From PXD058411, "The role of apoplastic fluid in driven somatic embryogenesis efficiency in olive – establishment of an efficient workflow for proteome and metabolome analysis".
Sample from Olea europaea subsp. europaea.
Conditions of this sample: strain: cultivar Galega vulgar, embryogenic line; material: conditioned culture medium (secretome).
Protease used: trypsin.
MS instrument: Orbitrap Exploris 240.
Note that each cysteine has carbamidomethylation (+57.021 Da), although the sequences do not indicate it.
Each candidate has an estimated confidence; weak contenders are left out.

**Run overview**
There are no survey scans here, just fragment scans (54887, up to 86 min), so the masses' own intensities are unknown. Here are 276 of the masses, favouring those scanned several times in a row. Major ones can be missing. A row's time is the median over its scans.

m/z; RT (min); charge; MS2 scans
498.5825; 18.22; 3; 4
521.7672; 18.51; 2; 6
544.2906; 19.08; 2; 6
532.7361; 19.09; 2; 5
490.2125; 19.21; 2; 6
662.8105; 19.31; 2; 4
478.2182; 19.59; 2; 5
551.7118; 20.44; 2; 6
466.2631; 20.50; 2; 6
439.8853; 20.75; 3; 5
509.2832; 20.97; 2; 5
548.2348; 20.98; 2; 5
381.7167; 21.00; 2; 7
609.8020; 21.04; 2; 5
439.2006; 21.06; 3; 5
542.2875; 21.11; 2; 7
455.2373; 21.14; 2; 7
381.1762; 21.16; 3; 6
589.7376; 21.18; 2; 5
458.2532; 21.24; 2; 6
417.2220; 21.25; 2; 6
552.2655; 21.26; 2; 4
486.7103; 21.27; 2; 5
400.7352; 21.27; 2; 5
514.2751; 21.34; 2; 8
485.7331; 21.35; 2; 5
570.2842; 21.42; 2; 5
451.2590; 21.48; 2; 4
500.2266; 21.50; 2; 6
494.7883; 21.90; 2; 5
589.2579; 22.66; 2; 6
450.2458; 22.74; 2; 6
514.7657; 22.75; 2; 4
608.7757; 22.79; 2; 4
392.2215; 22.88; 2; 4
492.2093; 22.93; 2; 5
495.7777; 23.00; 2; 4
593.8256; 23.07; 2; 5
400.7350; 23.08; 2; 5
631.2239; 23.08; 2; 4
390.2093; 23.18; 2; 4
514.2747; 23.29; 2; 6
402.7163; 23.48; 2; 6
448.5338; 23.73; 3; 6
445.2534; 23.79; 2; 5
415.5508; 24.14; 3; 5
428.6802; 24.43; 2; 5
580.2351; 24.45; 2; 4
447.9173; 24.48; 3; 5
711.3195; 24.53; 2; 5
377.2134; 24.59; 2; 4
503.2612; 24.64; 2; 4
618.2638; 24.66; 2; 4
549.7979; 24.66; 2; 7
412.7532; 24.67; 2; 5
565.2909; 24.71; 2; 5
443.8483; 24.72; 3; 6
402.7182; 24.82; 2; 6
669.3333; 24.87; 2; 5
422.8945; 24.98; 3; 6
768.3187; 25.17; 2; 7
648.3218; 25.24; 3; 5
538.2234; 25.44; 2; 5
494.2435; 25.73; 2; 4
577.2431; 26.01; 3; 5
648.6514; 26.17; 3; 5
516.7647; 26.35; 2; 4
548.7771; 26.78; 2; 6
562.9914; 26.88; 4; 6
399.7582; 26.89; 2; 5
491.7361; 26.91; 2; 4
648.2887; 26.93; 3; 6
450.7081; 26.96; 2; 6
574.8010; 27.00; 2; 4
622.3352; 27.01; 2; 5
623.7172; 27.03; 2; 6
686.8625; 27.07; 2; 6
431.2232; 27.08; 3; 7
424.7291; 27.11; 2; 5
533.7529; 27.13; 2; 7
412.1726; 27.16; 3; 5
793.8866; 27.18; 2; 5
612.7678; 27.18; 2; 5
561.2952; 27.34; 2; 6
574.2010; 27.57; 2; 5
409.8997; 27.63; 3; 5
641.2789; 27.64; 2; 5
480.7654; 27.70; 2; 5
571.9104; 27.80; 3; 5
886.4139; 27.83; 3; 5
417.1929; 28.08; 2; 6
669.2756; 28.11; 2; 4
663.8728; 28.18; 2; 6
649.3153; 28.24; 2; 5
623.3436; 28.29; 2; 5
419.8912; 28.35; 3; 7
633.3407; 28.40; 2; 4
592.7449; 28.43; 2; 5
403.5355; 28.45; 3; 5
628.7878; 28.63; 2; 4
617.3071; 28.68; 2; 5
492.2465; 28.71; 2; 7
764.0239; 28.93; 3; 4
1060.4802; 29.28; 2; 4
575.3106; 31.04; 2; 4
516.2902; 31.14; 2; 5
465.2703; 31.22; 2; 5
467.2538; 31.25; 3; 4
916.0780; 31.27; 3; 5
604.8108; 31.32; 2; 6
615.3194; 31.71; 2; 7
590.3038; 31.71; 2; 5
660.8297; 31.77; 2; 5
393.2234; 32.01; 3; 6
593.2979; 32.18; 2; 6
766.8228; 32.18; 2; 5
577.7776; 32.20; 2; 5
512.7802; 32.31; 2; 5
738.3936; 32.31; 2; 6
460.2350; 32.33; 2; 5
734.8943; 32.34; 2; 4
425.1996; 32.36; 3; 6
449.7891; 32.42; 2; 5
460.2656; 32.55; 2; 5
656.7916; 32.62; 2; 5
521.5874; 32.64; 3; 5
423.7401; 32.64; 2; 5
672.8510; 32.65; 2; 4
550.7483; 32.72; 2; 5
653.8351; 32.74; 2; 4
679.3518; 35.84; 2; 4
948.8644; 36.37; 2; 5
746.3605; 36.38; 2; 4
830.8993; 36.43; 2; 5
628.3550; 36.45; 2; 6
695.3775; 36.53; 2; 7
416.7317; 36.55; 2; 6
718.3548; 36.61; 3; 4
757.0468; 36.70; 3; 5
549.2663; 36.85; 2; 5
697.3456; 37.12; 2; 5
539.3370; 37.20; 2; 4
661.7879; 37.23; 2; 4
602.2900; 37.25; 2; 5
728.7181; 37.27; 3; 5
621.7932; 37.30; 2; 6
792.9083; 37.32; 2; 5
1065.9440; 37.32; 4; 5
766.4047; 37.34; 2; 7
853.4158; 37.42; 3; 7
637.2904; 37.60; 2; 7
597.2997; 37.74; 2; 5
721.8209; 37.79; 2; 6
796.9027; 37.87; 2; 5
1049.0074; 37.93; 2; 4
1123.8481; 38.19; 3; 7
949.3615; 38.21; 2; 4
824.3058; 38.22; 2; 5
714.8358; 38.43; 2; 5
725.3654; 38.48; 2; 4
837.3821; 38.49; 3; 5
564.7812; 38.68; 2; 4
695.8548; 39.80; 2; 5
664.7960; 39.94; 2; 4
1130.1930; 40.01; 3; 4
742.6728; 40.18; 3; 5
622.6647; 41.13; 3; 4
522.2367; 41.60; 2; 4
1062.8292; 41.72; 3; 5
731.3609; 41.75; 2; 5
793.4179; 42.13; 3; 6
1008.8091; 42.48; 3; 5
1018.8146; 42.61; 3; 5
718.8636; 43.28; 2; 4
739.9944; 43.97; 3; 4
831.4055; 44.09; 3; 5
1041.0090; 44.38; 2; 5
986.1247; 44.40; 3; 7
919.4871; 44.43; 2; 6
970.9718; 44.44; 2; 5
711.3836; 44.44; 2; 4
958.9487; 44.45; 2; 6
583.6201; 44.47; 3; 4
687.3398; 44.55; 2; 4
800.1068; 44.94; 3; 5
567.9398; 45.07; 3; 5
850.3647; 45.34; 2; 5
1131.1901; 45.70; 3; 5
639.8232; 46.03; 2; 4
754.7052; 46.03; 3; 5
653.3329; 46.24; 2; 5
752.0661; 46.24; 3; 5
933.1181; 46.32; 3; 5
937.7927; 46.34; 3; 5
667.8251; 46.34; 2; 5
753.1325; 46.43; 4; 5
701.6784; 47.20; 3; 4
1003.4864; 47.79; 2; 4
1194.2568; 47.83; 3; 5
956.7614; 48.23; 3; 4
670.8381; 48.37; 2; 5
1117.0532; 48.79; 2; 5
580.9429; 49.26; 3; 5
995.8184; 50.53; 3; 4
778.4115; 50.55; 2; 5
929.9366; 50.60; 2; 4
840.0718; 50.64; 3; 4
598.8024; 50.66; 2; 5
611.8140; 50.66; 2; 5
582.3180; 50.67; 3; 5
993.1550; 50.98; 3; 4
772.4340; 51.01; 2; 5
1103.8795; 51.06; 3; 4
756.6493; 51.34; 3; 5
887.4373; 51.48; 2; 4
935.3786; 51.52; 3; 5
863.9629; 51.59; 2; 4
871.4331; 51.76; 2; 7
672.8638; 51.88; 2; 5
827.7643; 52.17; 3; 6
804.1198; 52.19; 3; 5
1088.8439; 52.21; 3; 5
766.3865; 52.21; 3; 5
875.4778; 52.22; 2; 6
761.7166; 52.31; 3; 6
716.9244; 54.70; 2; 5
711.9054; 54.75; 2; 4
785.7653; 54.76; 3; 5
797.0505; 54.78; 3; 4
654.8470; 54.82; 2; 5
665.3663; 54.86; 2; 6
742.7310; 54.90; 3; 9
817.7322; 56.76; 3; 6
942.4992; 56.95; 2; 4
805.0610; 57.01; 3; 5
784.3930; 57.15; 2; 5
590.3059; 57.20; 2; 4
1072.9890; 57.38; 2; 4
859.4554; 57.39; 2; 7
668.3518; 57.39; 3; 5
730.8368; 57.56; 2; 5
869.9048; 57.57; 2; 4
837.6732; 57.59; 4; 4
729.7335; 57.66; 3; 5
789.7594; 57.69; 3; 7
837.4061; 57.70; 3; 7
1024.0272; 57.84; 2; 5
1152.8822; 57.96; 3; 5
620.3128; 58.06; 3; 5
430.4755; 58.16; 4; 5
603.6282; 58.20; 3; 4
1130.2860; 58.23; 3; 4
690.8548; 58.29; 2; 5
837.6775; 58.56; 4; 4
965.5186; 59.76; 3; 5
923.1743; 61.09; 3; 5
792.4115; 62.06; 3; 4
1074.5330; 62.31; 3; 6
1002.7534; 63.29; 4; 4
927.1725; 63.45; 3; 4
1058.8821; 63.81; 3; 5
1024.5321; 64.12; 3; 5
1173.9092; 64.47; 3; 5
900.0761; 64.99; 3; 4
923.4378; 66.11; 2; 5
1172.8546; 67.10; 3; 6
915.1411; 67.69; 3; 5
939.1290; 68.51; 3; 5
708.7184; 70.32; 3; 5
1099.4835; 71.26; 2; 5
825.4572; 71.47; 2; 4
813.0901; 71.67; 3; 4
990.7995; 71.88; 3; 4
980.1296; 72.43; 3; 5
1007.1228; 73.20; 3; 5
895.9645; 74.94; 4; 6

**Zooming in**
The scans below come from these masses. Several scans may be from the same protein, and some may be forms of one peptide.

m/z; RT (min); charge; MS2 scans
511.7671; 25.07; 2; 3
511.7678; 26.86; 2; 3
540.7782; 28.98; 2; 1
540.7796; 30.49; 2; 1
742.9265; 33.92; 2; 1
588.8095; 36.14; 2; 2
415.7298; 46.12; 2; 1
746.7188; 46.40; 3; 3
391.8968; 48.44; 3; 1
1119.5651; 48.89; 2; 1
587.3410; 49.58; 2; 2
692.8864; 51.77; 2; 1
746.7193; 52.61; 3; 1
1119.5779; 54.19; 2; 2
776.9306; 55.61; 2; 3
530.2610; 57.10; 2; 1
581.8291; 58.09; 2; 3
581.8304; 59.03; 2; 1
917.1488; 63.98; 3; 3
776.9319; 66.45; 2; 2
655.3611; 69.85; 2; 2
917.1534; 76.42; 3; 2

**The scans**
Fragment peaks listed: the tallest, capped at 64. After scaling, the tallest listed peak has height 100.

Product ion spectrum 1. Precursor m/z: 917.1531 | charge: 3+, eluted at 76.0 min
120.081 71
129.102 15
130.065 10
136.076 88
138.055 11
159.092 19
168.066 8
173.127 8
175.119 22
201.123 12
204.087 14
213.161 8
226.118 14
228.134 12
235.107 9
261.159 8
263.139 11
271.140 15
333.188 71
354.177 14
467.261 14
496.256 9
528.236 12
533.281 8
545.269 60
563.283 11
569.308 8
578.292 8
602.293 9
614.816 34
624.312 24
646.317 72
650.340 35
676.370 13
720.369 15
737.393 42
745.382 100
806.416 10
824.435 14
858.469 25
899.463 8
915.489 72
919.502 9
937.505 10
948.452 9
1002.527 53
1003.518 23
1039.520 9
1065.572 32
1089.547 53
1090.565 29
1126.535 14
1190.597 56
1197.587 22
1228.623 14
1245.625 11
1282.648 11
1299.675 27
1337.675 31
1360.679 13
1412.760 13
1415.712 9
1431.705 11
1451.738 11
Assigned peaks: y(1)+ +R at 175.119, y(3)+ +GT at 333.188, y(5)+ +PD at 545.269, y(6)+ +T at 646.317, y(7)+ +V at 745.382, y(8)+ +I at 858.469, y(9)+ +G at 915.489, y(10)+ +S at 1002.527, y(11)+ +S at 1089.547, y(12)+ +T at 1190.597, y(13)+ +F at 1337.675, b(3)+ +VGN at 271.140, b(5)+ +PQ at 496.256, b(6)+ +Q at 624.312, b(7)+ +I at 737.393, b(8)+ +S at 824.435, b(9)+ +L at 937.505, b(10)+ +Q at 1065.572, b(11)+ +Y at 1228.623, b(12)+ +A at 1299.675, b(13)+ +L at 1412.760, y(5)-NH3+ at 528.236, b(7)-NH3+ at 720.369, b(8)-H2O+ at 806.416, b(9)-H2O+ at 919.502, b(12)-NH3+ at 1282.648, a(2)+ at 129.102, int IS-CO at 173.127, int IS at 201.123, int IV at 213.161, int PQ at 226.118, int YA at 235.107, int LF at 261.159, int PQQ at 354.177, int PQQI at 467.261, immonium F at 120.081, immonium Y at 136.076
Best candidate: VGNPQQISLQYALFTSSGIVTPDGTR
Posterior probability: 0.90
Other possibilities: nothing close
From: Glucan endo-1,3-beta-glucosidase, acidic-like (OLEA9_A066957, A0A8S0T8E1)

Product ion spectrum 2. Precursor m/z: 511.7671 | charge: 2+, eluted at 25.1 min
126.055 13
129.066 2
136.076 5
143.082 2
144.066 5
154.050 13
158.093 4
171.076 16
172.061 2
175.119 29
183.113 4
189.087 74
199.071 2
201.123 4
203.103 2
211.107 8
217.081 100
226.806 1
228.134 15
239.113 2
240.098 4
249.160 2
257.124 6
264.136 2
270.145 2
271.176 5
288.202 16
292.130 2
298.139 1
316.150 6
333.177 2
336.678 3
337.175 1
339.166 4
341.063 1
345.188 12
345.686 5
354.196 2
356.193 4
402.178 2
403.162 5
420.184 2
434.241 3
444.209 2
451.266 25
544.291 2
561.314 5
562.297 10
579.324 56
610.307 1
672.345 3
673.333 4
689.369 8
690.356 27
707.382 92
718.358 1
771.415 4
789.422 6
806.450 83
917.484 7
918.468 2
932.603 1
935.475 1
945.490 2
Assigned peaks: y(1)+ +R at 175.119, y(2)+ +L at 288.202, y(3)+ +Y at 451.266, y(4)+ +Q at 579.324, y(5)+ +Q at 707.382, y(5)++ at 354.196, y(6)+ +V at 806.450, b(2)+ +SE at 217.081, b(3)+ +V at 316.150, b(4)+ +Q at 444.209, y(1)-NH3+ at 158.093, y(2)-NH3+ at 271.176, y(3)-NH3+ at 434.241, y(4)-H2O+ at 561.314, y(4)-NH3+ at 562.297, y(5)-NH3+ at 690.356, y(5)-NH3++ at 345.686, y(6)-NH3+ at 789.422, y(7)-H2O+ at 917.484, y(7)-NH3+ at 918.468, b(2)-H2O+ at 199.071, b(3)-H2O+ at 298.139, a(2)+ at 189.087, int VQ at 228.134, int QQ at 257.124, int QY-CO at 264.136, int QY at 292.130, int VQQ at 356.193, int QQY at 420.184, immonium Y at 136.076
Best candidate: SEVQQYLR
Posterior probability: 0.99
Other possibilities: nothing close
From: Glucan endo-1,3-beta-glucosidase, acidic-like (OLEA9_A066957, A0A8S0T8E1)

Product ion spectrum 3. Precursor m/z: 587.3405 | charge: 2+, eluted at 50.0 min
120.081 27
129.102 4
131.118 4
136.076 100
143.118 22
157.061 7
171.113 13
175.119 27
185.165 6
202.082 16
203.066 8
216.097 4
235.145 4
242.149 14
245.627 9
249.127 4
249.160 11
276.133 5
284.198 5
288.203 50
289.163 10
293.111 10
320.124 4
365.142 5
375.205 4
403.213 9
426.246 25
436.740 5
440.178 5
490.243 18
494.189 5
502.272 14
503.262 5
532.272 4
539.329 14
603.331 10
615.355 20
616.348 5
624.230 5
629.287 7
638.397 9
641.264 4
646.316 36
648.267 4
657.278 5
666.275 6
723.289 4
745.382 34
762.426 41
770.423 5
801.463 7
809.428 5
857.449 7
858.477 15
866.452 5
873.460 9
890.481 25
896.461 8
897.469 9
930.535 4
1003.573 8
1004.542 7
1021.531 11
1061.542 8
Assigned peaks: y(1)+ +R at 175.119, y(2)+ +N at 289.163, y(3)+ +N at 403.213, y(4)+ +V at 502.272, y(5)+ +L at 615.355, y(6)+ +F at 762.426, y(7)+ +Q at 890.481, y(8)+ +I at 1003.573, b(2)+ +GI at 171.113, b(3)+ +I at 284.198, y(7)-NH3+ at 873.460, a(2)+ at 143.118, immonium F at 120.081
Best candidate: GIIQFLVNNR
Posterior probability: 0.99
Other possibilities: nothing close
From: Glucan endo-1,3-beta-glucosidase, acidic-like (OLEA9_A066957, A0A8S0T8E1)

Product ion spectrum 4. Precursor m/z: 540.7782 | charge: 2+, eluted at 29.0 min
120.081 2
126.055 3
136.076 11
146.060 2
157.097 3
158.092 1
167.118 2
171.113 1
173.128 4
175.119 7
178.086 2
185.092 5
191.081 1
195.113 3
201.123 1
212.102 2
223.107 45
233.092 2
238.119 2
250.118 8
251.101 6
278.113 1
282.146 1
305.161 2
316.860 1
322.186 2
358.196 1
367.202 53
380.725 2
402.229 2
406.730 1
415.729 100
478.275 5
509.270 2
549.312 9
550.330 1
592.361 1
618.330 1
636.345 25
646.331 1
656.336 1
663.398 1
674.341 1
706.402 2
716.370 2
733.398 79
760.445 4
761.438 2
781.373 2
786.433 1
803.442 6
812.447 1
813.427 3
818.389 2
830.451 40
Assigned peaks: y(1)+ +R at 175.119, y(2)+ +F at 322.186, y(4)+ +GV at 478.275, y(5)+ +A at 549.312, y(6)+ +S at 636.345, y(7)+ +P at 733.398, y(7)++ at 367.202, y(8)+ +P at 830.451, y(8)++ at 415.729, b(2)+ +SY at 251.101, y(1)-NH3+ at 158.092, y(2)-NH3+ at 305.161, y(6)-H2O+ at 618.330, y(7)-NH3+ at 716.370, y(7)-H2O++ at 358.196, y(8)-H2O+ at 812.447, y(8)-NH3+ at 813.427, b(2)-H2O+ at 233.092, a(2)+ at 223.107, int GV at 157.097, int PP-CO at 167.118, int PS at 185.092, int PP at 195.113, int PPS at 282.146, int PPSAGV at 509.270, immonium F at 120.081, immonium Y at 136.076
Best candidate: SYPPSAGVFR
Posterior probability: 0.99
Other possibilities: nothing close
From: Glucan endo-1,3-beta-glucosidase, acidic-like (OLEA9_A066957, A0A8S0T8E1)

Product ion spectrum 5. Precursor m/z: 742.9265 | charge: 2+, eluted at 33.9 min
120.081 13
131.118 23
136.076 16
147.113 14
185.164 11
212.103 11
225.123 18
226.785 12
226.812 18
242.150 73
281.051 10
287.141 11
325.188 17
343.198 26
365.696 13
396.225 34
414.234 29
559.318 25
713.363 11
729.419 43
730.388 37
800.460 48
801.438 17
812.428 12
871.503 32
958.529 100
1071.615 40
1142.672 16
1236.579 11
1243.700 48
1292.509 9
Assigned peaks: y(1)+ +K at 147.113, y(5)+ at 559.318, y(7)+ +GL at 729.419, y(8)+ +A at 800.460, y(9)+ +A at 871.503, y(10)+ +S at 958.529, y(11)+ +I at 1071.615, y(13)+ +TA at 1243.700, b(2)+ +IQ at 242.150, b(3)+ +T at 343.198, b(4)+ +A at 414.234, b(2)-NH3+ at 225.123, b(3)-H2O+ at 325.188, b(4)-H2O+ at 396.225
Best candidate: IQTAISAAGLGNQIK
Posterior probability: 0.99
Other possibilities: nothing close
From: Glucan endo-1,3-beta-glucosidase, acidic-like (OLEA9_A066957, A0A8S0T8E1)

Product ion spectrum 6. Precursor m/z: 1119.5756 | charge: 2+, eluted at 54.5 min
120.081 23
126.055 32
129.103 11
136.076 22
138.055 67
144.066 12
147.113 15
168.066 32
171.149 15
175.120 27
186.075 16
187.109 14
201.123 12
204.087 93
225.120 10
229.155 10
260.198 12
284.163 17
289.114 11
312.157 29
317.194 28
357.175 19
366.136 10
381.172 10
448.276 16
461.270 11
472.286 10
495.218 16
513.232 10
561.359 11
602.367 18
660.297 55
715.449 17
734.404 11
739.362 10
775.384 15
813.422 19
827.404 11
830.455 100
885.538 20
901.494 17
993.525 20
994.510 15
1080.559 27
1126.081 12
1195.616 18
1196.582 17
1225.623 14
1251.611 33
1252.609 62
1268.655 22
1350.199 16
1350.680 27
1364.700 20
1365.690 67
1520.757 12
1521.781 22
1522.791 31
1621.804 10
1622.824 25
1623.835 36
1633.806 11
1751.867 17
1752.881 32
Assigned peaks: y(1)+ +R at 175.120, y(8)+ at 830.455, y(9)+ +Y at 993.525, y(10)+ +S at 1080.559, y(12)+ +GN at 1251.611, y(13)+ +L at 1364.700, b(2)+ +VS at 187.109, b(8)+ at 775.384, y(8)-NH3+ at 813.422, b(4)-H2O+ at 357.175, immonium F at 120.081, immonium Y at 136.076
Best candidate: VSTSIETGVLGNSYPPSAGVFR
Posterior probability: 0.90
Other possibilities: nothing close
From: Glucan endo-1,3-beta-glucosidase, acidic-like (OLEA9_A066957, A0A8S0T8E1)

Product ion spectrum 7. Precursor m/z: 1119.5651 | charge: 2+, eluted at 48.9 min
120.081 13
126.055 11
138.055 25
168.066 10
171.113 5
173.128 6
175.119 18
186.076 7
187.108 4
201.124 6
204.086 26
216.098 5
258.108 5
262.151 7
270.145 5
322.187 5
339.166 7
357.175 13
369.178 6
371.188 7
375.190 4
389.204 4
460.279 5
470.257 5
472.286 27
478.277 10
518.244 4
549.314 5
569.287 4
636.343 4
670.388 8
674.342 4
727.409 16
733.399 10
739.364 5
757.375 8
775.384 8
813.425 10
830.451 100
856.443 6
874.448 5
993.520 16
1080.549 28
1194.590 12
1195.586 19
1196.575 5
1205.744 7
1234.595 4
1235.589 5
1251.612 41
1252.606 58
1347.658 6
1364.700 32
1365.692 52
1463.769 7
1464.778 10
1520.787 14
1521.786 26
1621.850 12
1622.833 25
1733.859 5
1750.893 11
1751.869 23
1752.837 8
The same precursor as scan 6, but 6 min earlier. Shared peaks include that scan's b(2)+, b(8)+, y(1)+, y(8)+, y(9)+, y(10)+, y(12)+ and y(13)+.
Assigned peaks: y(1)+ +R at 175.119, y(2)+ +F at 322.187, y(4)+ +GV at 478.277, y(5)+ +A at 549.314, y(6)+ +S at 636.343, y(7)+ +P at 733.399, y(8)+ +P at 830.451, y(9)+ +Y at 993.520, y(10)+ +S at 1080.549, y(11)+ +N at 1194.590, y(12)+ +G at 1251.612, y(13)+ +L at 1364.700, y(14)+ +V at 1463.769, y(15)+ +G at 1520.787, b(2)+ +VS at 187.108, b(4)+ +TS at 375.190, b(8)+ at 775.384, b(9)+ +V at 874.448, y(8)-NH3+ at 813.425, y(12)-NH3+ at 1234.595, y(13)-NH3+ at 1347.658, y(13)-NH3++ at 674.342, y(17)-NH3+ at 1733.859, b(3)-H2O+ at 270.145, b(4)-H2O+ at 357.175, b(5)-H2O+ at 470.257, b(8)-H2O+ at 757.375, b(9)-H2O+ at 856.443, int LG at 171.113, int SI-CO at 173.128, int SI at 201.124, int SAG at 216.098, int STSI at 389.204, immonium F at 120.081, y(12)-NH3+ isotope at 1235.589, y(12)+ isotope at 1252.606, y(14)+ isotope at 1464.778
Best candidate: VSTSIETGVLGNSYPPSAGVFR
Posterior probability: 0.90
Other possibilities: nothing close
From: Glucan endo-1,3-beta-glucosidase, acidic-like (OLEA9_A066957, A0A8S0T8E1)

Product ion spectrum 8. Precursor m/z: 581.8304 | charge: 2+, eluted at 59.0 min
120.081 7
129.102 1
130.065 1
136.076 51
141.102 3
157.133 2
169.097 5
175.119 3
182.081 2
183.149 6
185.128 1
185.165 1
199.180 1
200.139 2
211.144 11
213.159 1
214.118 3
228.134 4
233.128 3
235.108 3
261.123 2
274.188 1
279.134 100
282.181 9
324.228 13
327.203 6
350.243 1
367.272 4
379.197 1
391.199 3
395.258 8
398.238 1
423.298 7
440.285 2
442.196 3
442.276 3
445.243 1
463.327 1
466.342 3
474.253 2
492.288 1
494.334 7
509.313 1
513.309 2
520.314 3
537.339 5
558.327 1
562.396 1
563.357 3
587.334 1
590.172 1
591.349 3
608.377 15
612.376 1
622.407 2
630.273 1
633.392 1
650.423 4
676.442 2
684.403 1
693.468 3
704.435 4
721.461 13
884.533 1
Assigned peaks: y(1)+ +Y at 182.081, y(2)+ +P at 279.134, y(3)+ +Y at 442.196, b(2)+ +AP at 169.097, b(3)+ +L at 282.181, b(5)+ +LV at 494.334, b(6)+ +N at 608.377, b(7)+ +I at 721.461, y(2)-H2O+ at 261.123, b(6)-NH3+ at 591.349, b(7)-NH3+ at 704.435, a(2)+ at 141.102, a(5)+ at 466.342, a(7)+ at 693.468, int PL-CO at 183.149, int LV-CO at 185.165, int NI-CO at 200.139, int PL at 211.144, int LV at 213.159, int VN at 214.118, int NI at 228.134, int PLL at 324.228, int LVN at 327.203, int NIY at 391.199, int PLLV at 423.298, int LLVN at 440.285, int PLLVN at 537.339, int PLLVNI at 650.423, immonium Y at 136.076
Best candidate: APLLVNIYPY
Posterior probability: 0.99
Other possibilities: nothing close
From: Glucan endo-1,3-beta-glucosidase, acidic-like (OLEA9_A066957, A0A8S0T8E1)

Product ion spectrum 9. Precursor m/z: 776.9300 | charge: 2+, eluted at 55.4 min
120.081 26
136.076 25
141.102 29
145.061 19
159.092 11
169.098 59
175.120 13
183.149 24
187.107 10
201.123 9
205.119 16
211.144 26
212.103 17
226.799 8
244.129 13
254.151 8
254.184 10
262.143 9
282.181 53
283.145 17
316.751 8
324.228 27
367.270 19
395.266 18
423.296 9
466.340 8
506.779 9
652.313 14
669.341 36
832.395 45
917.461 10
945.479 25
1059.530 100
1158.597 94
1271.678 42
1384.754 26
Relative to scan 8, the neutral mass is about 390.20 Da heavier. Recurring here: that scan's b(2)+ and b(3)+. Moved by the same mass: that scan's y(2)+ to 669.341 (y(5)+ here), y(3)+ to 832.395 (y(6)+ here).
Assigned peaks: y(1)+ +R at 175.120, y(5)+ at 669.341, y(6)+ +Y at 832.395, y(7)+ +I at 945.479, y(8)+ +N at 1059.530, y(9)+ +V at 1158.597, y(10)+ +L at 1271.678, y(11)+ +L at 1384.754, b(2)+ +AP at 169.098, b(3)+ +L at 282.181, b(4)+ +L at 395.266, y(5)-NH3+ at 652.313, a(2)+ at 141.102, a(3)+ at 254.184, a(4)+ at 367.270, int PL-CO at 183.149, int PL at 211.144, int PLL at 324.228, int PLLV at 423.296, immonium F at 120.081, immonium Y at 136.076
Best candidate: APLLVNIYPYFSR
Posterior probability: 0.99
Other possibilities: nothing close
From: Glucan endo-1,3-beta-glucosidase, acidic-like (OLEA9_A066957, A0A8S0T8E1)

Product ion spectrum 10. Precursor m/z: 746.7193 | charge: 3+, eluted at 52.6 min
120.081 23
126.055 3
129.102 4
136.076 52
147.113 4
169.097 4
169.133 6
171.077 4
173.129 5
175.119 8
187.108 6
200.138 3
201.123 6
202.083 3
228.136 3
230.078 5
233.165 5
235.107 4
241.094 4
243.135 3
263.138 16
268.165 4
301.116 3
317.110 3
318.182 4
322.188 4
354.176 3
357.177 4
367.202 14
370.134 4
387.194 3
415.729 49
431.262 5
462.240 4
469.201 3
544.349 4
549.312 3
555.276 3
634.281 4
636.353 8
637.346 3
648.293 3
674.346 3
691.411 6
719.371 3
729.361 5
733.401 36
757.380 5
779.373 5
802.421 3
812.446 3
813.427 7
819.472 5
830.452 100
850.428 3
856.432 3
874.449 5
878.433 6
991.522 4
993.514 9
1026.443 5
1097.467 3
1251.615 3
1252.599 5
Same neutral mass as scan 6, at another charge, but 2 min earlier. Recurring here: that scan's b(2)+, y(1)+, y(8)+, y(9)+ and y(12)+.
Assigned peaks: y(1)+ +R at 175.119, y(2)+ +F at 322.188, y(5)+ +AGV at 549.312, y(6)+ +S at 636.353, y(7)+ +P at 733.401, y(7)++ at 367.202, y(8)+ +P at 830.452, y(8)++ at 415.729, y(9)+ +Y at 993.514, y(12)+ +GNS at 1251.615, b(2)+ +VS at 187.108, b(9)+ at 874.449, y(8)-H2O+ at 812.446, y(8)-NH3+ at 813.427, y(13)-NH3++ at 674.346, y(16)-H2O++ at 802.421, b(2)-H2O+ at 169.097, b(4)-H2O+ at 357.177, b(8)-H2O+ at 757.380, b(9)-H2O+ at 856.432, int SI-CO at 173.129, int SI at 201.123, int NS at 202.083, int AGV at 228.136, int IE at 243.135, immonium F at 120.081, immonium Y at 136.076
Best candidate: VSTSIETGVLGNSYPPSAGVFR
Posterior probability: 0.90
Other possibilities: nothing close
From: Glucan endo-1,3-beta-glucosidase, acidic-like (OLEA9_A066957, A0A8S0T8E1)

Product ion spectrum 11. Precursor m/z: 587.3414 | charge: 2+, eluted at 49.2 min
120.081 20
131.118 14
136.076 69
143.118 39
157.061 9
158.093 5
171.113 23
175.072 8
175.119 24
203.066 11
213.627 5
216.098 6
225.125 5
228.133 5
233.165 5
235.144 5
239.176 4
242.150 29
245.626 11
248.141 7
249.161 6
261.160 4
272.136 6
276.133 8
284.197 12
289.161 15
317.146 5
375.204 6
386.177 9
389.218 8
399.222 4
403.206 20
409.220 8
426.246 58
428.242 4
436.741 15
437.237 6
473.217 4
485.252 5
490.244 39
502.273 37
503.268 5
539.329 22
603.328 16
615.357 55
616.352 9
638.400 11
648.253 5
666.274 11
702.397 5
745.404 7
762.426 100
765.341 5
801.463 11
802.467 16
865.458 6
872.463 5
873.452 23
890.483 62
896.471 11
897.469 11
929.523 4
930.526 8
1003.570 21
The same precursor as scan 3. Recurring here: scan 3's y(1)+, y(2)+, y(3)+, y(4)+, y(5)+, y(6)+, y(7)+ and y(8)+.
Assigned peaks: y(1)+ +R at 175.119, y(2)+ +N at 289.161, y(3)+ +N at 403.206, y(4)+ +V at 502.273, y(5)+ +L at 615.357, y(6)+ +F at 762.426, y(7)+ +Q at 890.483, y(8)+ +I at 1003.570, b(2)+ +GI at 171.113, b(3)+ +I at 284.197, y(1)-NH3+ at 158.093, y(2)-NH3+ at 272.136, y(3)-NH3+ at 386.177, y(6)-NH3+ at 745.404, y(7)-NH3+ at 873.452, y(7)-NH3++ at 437.237, a(2)+ at 143.118, int FL-CO at 233.165, int IQ at 242.150, int QF-CO at 248.141, int FL at 261.160, int QF at 276.133, int IQF at 389.218, immonium F at 120.081
Best candidate: GIIQFLVNNR
Posterior probability: 0.99
Other possibilities: nothing close
From: Glucan endo-1,3-beta-glucosidase, acidic-like (OLEA9_A066957, A0A8S0T8E1)
Looks chimeric with: SDTSQFVQYVLPAM[Oxidation]R/3 at m/z 586.62, with b(2)+ at 203.066, y(4)+ at 490.244, y(5)+ at 603.328, b(6)+ at 666.274, y(6)+ at 702.397, b(7)+ at 765.341, y(7)+ at 865.458

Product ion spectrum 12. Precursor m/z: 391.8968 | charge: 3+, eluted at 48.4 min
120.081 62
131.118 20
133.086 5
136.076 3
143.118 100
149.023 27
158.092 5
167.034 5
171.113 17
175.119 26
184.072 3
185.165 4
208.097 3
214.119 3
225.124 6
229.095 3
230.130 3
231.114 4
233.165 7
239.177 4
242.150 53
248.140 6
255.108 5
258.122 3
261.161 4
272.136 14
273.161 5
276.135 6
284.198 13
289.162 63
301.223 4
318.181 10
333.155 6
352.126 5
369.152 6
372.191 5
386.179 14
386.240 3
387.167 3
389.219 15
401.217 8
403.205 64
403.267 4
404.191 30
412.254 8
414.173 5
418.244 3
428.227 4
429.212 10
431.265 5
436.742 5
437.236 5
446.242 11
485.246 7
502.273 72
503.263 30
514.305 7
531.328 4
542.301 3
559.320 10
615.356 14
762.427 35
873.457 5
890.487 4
Same neutral mass as scan 11, in a different charge state. The peaks in common include scan 11's b(3)+, y(1)+, y(2)+, y(3)+, y(4)+, y(5)+, y(6)+ and y(7)+.
Assigned peaks: y(1)+ +R at 175.119, y(2)+ +N at 289.162, y(3)+ +N at 403.205, y(4)+ +V at 502.273, y(5)+ +L at 615.356, y(6)+ +F at 762.427, y(7)+ +Q at 890.487, b(2)+ +GI at 171.113, b(3)+ +I at 284.198, b(4)+ +Q at 412.254, b(5)+ +F at 559.320, y(1)-NH3+ at 158.092, y(2)-NH3+ at 272.136, y(3)-NH3+ at 386.179, y(4)-NH3+ at 485.246, y(7)-NH3+ at 873.457, y(7)-NH3++ at 437.236, b(5)-NH3+ at 542.301, a(2)+ at 143.118, a(5)+ at 531.328, int VN at 214.119, int NN at 229.095, int FL-CO at 233.165, int IQ at 242.150, int QF-CO at 248.140, int FL at 261.161, int QF at 276.135, int IQF at 389.219, immonium F at 120.081
Best candidate: GIIQFLVNNR
Posterior probability: 0.99
Other possibilities: nothing close
From: Glucan endo-1,3-beta-glucosidase, acidic-like (OLEA9_A066957, A0A8S0T8E1)

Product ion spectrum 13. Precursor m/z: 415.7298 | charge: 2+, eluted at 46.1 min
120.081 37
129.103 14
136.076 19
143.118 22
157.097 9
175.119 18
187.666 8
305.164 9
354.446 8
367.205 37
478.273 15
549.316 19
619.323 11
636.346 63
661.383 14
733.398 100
Compared with scan 4, this peptide measures about 250.10 Da lighter. Recurring here: scan 4's y(1)+, y(4)+, y(5)+, y(6)+, y(7)+ and y(7)++.
Assigned peaks: y(1)+ +R at 175.119, y(4)+ +GVF at 478.273, y(5)+ +A at 549.316, y(6)+ +S at 636.346, y(7)+ +P at 733.398, y(7)++ at 367.205, y(2)-NH3+ at 305.164, y(6)-NH3+ at 619.323, int GV-CO at 129.103, int GV at 157.097, immonium F at 120.081
Best candidate: PPSAGVFR
Posterior probability: 0.99
Other possibilities: nothing close
From: Glucan endo-1,3-beta-glucosidase, acidic-like (OLEA9_A066957, A0A8S0T8E1)

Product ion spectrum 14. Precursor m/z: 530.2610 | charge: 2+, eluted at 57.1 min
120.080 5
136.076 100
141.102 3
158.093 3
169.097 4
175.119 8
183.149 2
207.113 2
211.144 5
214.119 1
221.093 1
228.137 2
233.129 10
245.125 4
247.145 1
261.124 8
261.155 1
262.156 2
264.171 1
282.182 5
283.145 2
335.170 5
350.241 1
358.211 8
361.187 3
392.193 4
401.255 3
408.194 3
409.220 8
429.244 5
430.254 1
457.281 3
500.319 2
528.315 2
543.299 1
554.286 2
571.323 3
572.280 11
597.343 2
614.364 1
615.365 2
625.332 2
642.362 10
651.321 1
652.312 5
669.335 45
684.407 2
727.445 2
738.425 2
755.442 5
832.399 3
Relative to scan 9, this peptide measures about 493.34 Da lighter. Recurring here: that scan's y(1)+, y(5)+ and y(6)+.
Assigned peaks: y(1)+ +R at 175.119, y(2)+ +S at 262.156, y(3)+ +F at 409.220, y(4)+ +Y at 572.280, y(5)+ +P at 669.335, y(5)++ at 335.170, y(6)+ +Y at 832.399, b(2)+ +NI at 228.137, b(5)+ +YPY at 651.321, y(1)-NH3+ at 158.093, y(2)-NH3+ at 245.125, y(3)-NH3+ at 392.193, y(5)-NH3+ at 652.312, y(6)-NH3++ at 408.194, int YP-CO at 233.129, int YP at 261.124, immonium F at 120.080, immonium Y at 136.076
Best candidate: NIYPYFSR
Posterior probability: 0.90
Other possibilities: nothing close
From: Glucan endo-1,3-beta-glucosidase, acidic-like (OLEA9_A066957, A0A8S0T8E1)

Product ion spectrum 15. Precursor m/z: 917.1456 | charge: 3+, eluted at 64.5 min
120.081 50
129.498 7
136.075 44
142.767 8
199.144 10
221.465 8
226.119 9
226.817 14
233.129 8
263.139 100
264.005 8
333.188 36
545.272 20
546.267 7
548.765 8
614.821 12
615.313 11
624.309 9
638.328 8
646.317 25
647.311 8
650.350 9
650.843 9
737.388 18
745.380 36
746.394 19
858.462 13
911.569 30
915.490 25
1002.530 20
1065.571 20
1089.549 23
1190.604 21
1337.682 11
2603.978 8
Same precursor as scan 1, but 12 min earlier. Recurring here: scan 1's y(6)+, y(7)+, y(8)+, y(9)+, y(10)+, y(11)+, y(12)+ and y(13)+.
Assigned peaks: y(3)+ +GTR at 333.188, y(5)+ +PD at 545.272, y(6)+ +T at 646.317, y(7)+ +V at 745.380, y(8)+ +I at 858.462, y(9)+ +G at 915.490, y(10)+ +S at 1002.530, y(11)+ +S at 1089.549, y(12)+ +T at 1190.604, y(13)+ +F at 1337.682, b(6)+ at 624.309, b(7)+ +I at 737.388, b(10)+ +SLQ at 1065.571, int PQ at 226.119, immonium F at 120.081, immonium Y at 136.075
Best candidate: VGNPQQISLQYALFTSSGIVTPDGTR
Posterior probability: 0.99
Other possibilities: nothing close
From: Glucan endo-1,3-beta-glucosidase, acidic-like (OLEA9_A066957, A0A8S0T8E1)

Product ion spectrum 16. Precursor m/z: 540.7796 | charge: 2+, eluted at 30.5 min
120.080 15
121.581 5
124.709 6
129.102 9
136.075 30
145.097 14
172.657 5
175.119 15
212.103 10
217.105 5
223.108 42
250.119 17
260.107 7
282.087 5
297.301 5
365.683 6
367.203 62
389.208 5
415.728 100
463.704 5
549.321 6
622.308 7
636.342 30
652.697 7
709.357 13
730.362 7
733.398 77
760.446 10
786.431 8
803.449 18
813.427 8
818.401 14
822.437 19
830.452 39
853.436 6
Same precursor as scan 4, but 2 min later. The peaks in common include that scan's y(1)+, y(5)+, y(6)+, y(7)+, y(7)++, y(8)+ and y(8)++.
Assigned peaks: y(1)+ +R at 175.119, y(5)+ at 549.321, y(6)+ +S at 636.342, y(7)+ +P at 733.398, y(7)++ at 367.203, y(8)+ +P at 830.452, y(8)++ at 415.728, y(8)-NH3+ at 813.427, a(2)+ at 223.108, immonium F at 120.080, immonium Y at 136.075
Best candidate: SYPPSAGVFR
Posterior probability: 0.99
Other possibilities: nothing close
From: Glucan endo-1,3-beta-glucosidase, acidic-like (OLEA9_A066957, A0A8S0T8E1)

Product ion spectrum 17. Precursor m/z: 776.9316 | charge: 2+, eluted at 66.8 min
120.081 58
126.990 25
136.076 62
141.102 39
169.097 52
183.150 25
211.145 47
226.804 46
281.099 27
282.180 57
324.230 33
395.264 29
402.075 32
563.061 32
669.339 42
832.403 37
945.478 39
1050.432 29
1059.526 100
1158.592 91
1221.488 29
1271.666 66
Same precursor as scan 9, but 11 min later. The peaks in common include scan 9's b(3)+, b(4)+, y(5)+, y(6)+, y(7)+, y(8)+, y(9)+ and y(10)+.
Assigned peaks: y(5)+ at 669.339, y(6)+ +Y at 832.403, y(7)+ +I at 945.478, y(8)+ +N at 1059.526, y(9)+ +V at 1158.592, y(10)+ +L at 1271.666, b(2)+ +AP at 169.097, b(3)+ +L at 282.180, b(4)+ +L at 395.264, a(2)+ at 141.102, int PL-CO at 183.150, int PL at 211.145, int PLL at 324.230, immonium F at 120.081, immonium Y at 136.076
Best candidate: APLLVNIYPYFSR
Posterior probability: 0.99
Other possibilities: nothing close
From: Glucan endo-1,3-beta-glucosidase, acidic-like (OLEA9_A066957, A0A8S0T8E1)

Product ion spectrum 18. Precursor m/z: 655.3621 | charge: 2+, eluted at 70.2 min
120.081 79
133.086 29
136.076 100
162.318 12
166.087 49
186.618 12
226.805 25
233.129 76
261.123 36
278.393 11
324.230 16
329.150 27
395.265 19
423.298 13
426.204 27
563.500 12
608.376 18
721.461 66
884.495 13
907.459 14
Compared with scan 8, this peptide measures about 147.06 Da heavier. Recurring here: that scan's b(6)+ and b(7)+. Moved by the same mass: scan 8's y(1)+ to 329.150 (y(2)+ here), y(2)+ to 426.204 (y(3)+ here).
Assigned peaks: y(1)+ +F at 166.087, y(2)+ +Y at 329.150, y(3)+ +P at 426.204, b(4)+ at 395.265, b(6)+ +VN at 608.376, b(7)+ +I at 721.461, int YP-CO at 233.129, int YP at 261.123, int PLL at 324.230, int PLLV at 423.298, immonium F at 120.081, immonium Y at 136.076
Best candidate: APLLVNIYPYF
Posterior probability: 0.99
Other possibilities: nothing close
From: Glucan endo-1,3-beta-glucosidase, acidic-like (OLEA9_A066957, A0A8S0T8E1)

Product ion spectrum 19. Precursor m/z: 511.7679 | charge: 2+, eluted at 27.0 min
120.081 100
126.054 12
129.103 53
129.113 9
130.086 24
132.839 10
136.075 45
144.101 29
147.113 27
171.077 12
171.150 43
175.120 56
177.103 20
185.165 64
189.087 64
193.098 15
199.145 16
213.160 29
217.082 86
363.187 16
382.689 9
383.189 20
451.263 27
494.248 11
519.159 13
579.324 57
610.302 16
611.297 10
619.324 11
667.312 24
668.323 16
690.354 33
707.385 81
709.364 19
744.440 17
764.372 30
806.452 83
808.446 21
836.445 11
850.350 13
Same precursor as scan 2, but 2 min later. Shared peaks include that scan's b(2)+, y(1)+, y(3)+, y(4)+, y(5)+ and y(6)+.
Assigned peaks: y(1)+ +R at 175.120, y(3)+ +YL at 451.263, y(4)+ +Q at 579.324, y(5)+ +Q at 707.385, y(6)+ +V at 806.452, b(2)+ +SE at 217.082, y(5)-NH3+ at 690.354, a(2)+ at 189.087, immonium R at 129.113, immonium Y at 136.075
Best candidate: SEVQQYLR
Posterior probability: 0.99
Other possibilities: nothing close
From: Glucan endo-1,3-beta-glucosidase, acidic-like (OLEA9_A066957, A0A8S0T8E1)

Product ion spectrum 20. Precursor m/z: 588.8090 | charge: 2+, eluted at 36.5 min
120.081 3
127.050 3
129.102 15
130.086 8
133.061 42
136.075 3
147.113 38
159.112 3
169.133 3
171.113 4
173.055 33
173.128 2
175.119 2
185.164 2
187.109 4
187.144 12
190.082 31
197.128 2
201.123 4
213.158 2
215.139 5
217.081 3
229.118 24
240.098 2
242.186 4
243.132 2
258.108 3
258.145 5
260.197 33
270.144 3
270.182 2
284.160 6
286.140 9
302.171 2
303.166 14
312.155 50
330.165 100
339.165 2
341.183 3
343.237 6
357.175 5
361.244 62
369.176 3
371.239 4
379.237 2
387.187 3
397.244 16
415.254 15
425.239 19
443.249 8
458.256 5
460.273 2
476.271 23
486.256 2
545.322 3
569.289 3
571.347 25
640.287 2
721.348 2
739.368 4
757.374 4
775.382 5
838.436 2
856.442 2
Compared with scan 6, this peptide measures about 1061.53 Da lighter. Shared peaks include that scan's b(2)+ and b(8)+. Shifted by that mass: scan 6's y(12)+ to 190.082 (y(2)+ here), y(13)+ to 303.166 (y(3)+ here).
Assigned peaks: y(1)+ +N at 133.061, y(2)+ +G at 190.082, y(3)+ +L at 303.166, b(2)+ +VS at 187.109, b(8)+ at 775.382, y(2)-NH3+ at 173.055, y(3)-NH3+ at 286.140, b(3)-H2O+ at 270.144, b(4)-H2O+ at 357.175, b(8)-H2O+ at 757.374, b(9)-H2O+ at 856.442, a(2)+ at 159.112, int TGV at 258.145, int GVL at 270.182, int TSI-H2O at 284.160, int TSI at 302.171, int SIE-H2O at 312.155, int SIE at 330.165, int ETGV at 387.187
Best candidate: VSTSIETGVLGN
Posterior probability: 0.85
Other possibilities: none of these (0.15)
From: Glucan endo-1,3-beta-glucosidase, acidic-like (OLEA9_A066957, A0A8S0T8E1)

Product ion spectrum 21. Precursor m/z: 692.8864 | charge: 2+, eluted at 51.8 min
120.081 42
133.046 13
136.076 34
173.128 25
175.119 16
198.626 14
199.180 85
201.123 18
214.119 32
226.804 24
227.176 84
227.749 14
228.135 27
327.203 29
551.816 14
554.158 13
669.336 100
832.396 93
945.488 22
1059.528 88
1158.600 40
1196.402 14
Relative to scan 9, this peptide measures about 168.09 Da lighter. Shared peaks include that scan's y(1)+, y(5)+, y(6)+, y(7)+, y(8)+ and y(9)+. Moved by the same mass: scan 9's b(4)+ to 227.176 (b(2)+ here).
Assigned peaks: y(1)+ +R at 175.119, y(5)+ at 669.336, y(6)+ +Y at 832.396, y(7)+ +I at 945.488, y(8)+ +N at 1059.528, y(9)+ +V at 1158.600, b(2)+ +LL at 227.176, a(2)+ at 199.180, int VN at 214.119, int NI at 228.135, int LVN at 327.203, immonium F at 120.081, immonium Y at 136.076
Best candidate: LLVNIYPYFSR
Posterior probability: 0.99
Other possibilities: nothing close
From: Glucan endo-1,3-beta-glucosidase, acidic-like (OLEA9_A066957, A0A8S0T8E1)

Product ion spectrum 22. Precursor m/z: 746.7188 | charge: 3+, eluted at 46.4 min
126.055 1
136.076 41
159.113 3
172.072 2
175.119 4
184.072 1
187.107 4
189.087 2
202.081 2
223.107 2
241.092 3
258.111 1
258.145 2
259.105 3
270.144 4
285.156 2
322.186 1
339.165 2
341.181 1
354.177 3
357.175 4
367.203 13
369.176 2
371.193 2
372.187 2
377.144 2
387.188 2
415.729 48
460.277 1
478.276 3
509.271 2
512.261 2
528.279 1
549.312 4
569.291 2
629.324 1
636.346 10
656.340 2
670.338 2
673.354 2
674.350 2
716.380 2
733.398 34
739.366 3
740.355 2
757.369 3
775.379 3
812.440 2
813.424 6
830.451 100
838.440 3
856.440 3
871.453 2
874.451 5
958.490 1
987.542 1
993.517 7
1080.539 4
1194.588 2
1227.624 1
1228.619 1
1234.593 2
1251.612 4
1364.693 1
The same precursor as scan 10, but 6 min earlier. The peaks in common include scan 10's y(5)+, y(6)+, y(7)+, y(7)++, y(8)+, y(8)++, y(9)+ and y(12)+.
Assigned peaks: y(1)+ +R at 175.119, y(2)+ +F at 322.186, y(4)+ +GV at 478.276, y(5)+ +A at 549.312, y(6)+ +S at 636.346, y(7)+ +P at 733.398, y(7)++ at 367.203, y(8)+ +P at 830.451, y(8)++ at 415.729, y(9)+ +Y at 993.517, y(10)+ +S at 1080.539, y(11)+ +N at 1194.588, y(12)+ +G at 1251.612, y(13)+ +L at 1364.693, b(2)+ +VS at 187.107, b(8)+ at 775.379, b(9)+ +V at 874.451, b(10)+ +L at 987.542, y(8)-H2O+ at 812.440, y(8)-NH3+ at 813.424, y(12)-NH3+ at 1234.593, b(3)-H2O+ at 270.144, b(4)-H2O+ at 357.175, b(8)-H2O+ at 757.369, b(9)-H2O+ at 856.440, b(13)-H2O+ at 1227.624, a(2)+ at 159.113, int GN at 172.072, int NS-H2O at 184.072, int ST at 189.087, int NS at 202.081, int GNS-H2O at 241.092, int TGV at 258.145, int GNS at 259.105, int LGN at 285.156, int LGNS at 372.187, int ETGV at 387.188, int PPSAGV at 509.271, immonium Y at 136.076, b(13)-H2O+ isotope at 1228.619
Best candidate: VSTSIETGVLGNSYPPSAGVFR
Posterior probability: 0.99
Other possibilities: nothing close
From: Glucan endo-1,3-beta-glucosidase, acidic-like (OLEA9_A066957, A0A8S0T8E1)

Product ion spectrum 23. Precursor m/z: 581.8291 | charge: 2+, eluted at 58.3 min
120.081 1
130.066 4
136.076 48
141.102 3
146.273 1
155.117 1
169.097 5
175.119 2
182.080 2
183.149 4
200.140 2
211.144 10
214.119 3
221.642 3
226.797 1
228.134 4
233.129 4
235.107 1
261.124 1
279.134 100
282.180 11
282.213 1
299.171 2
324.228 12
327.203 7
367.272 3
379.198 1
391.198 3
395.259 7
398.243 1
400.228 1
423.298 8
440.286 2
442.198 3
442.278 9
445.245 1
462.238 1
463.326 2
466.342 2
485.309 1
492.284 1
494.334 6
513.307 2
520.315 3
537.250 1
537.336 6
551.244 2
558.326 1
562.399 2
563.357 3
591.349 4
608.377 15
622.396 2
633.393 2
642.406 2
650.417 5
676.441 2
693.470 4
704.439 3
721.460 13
Same precursor as scan 8. The peaks in common include that scan's b(2)+, b(3)+, b(5)+, b(6)+, b(7)+, y(1)+, y(2)+ and y(3)+.
Assigned peaks: y(1)+ +Y at 182.080, y(2)+ +P at 279.134, y(3)+ +Y at 442.198, b(2)+ +AP at 169.097, b(3)+ +L at 282.180, b(4)+ +L at 395.259, b(5)+ +V at 494.334, b(6)+ +N at 608.377, b(7)+ +I at 721.460, y(2)-H2O+ at 261.124, b(6)-NH3+ at 591.349, b(7)-NH3+ at 704.439, a(2)+ at 141.102, a(4)+ at 367.272, a(5)+ at 466.342, a(7)+ at 693.470, int PL-CO at 183.149, int NI-CO at 200.140, int PL at 211.144, int VN at 214.119, int NI at 228.134, int PLL at 324.228, int LVN at 327.203, int NIY at 391.198, int PLLV at 423.298, int LLVN at 440.286, int PLLVN at 537.336, immonium Y at 136.076
Best candidate: APLLVNIYPY
Posterior probability: 0.99
Other possibilities: nothing close
From: Glucan endo-1,3-beta-glucosidase, acidic-like (OLEA9_A066957, A0A8S0T8E1)

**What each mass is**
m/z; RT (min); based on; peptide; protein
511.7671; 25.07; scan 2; SEVQQYLR; Glucan endo-1,3-beta-glucosidase, acidic-like (A0A8S0T8E1)
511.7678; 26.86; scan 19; SEVQQYLR; Glucan endo-1,3-beta-glucosidase, acidic-like (A0A8S0T8E1)
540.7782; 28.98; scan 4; SYPPSAGVFR; Glucan endo-1,3-beta-glucosidase, acidic-like (A0A8S0T8E1)
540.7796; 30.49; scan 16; SYPPSAGVFR; Glucan endo-1,3-beta-glucosidase, acidic-like (A0A8S0T8E1)
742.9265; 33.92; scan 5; IQTAISAAGLGNQIK; Glucan endo-1,3-beta-glucosidase, acidic-like (A0A8S0T8E1)
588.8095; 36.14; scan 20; VSTSIETGVLGN; Glucan endo-1,3-beta-glucosidase, acidic-like (A0A8S0T8E1)
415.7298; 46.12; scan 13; PPSAGVFR; Glucan endo-1,3-beta-glucosidase, acidic-like (A0A8S0T8E1)
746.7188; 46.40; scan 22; VSTSIETGVLGNSYPPSAGVFR; Glucan endo-1,3-beta-glucosidase, acidic-like (A0A8S0T8E1)
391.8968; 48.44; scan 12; GIIQFLVNNR; Glucan endo-1,3-beta-glucosidase, acidic-like (A0A8S0T8E1)
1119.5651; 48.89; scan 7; VSTSIETGVLGNSYPPSAGVFR; Glucan endo-1,3-beta-glucosidase, acidic-like (A0A8S0T8E1)
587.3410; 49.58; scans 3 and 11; GIIQFLVNNR; Glucan endo-1,3-beta-glucosidase, acidic-like (A0A8S0T8E1)
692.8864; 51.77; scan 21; LLVNIYPYFSR; Glucan endo-1,3-beta-glucosidase, acidic-like (A0A8S0T8E1)
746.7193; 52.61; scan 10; VSTSIETGVLGNSYPPSAGVFR; Glucan endo-1,3-beta-glucosidase, acidic-like (A0A8S0T8E1)
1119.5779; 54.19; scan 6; VSTSIETGVLGNSYPPSAGVFR; Glucan endo-1,3-beta-glucosidase, acidic-like (A0A8S0T8E1)
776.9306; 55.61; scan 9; APLLVNIYPYFSR; Glucan endo-1,3-beta-glucosidase, acidic-like (A0A8S0T8E1)
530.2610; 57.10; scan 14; NIYPYFSR; Glucan endo-1,3-beta-glucosidase, acidic-like (A0A8S0T8E1)
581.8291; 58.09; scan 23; APLLVNIYPY; Glucan endo-1,3-beta-glucosidase, acidic-like (A0A8S0T8E1)
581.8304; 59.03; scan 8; APLLVNIYPY; Glucan endo-1,3-beta-glucosidase, acidic-like (A0A8S0T8E1)
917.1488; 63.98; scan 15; VGNPQQISLQYALFTSSGIVTPDGTR; Glucan endo-1,3-beta-glucosidase, acidic-like (A0A8S0T8E1)
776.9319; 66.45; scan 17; APLLVNIYPYFSR; Glucan endo-1,3-beta-glucosidase, acidic-like (A0A8S0T8E1)
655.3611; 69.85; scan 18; APLLVNIYPYF; Glucan endo-1,3-beta-glucosidase, acidic-like (A0A8S0T8E1)
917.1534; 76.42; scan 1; VGNPQQISLQYALFTSSGIVTPDGTR; Glucan endo-1,3-beta-glucosidase, acidic-like (A0A8S0T8E1)

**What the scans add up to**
- Scans 1, 2, 3, 4, 5, 6, 7, 8, 9, 10, 11, 12, 13, 14, 15, 16, 17, 18, 19, 20, 21, 22 and 23: 13 peptides of Glucan endo-1,3-beta-glucosidase, acidic-like (OLEA9_A066957, A0A8S0T8E1). These scans cover residues 144-237 of its 343 residues.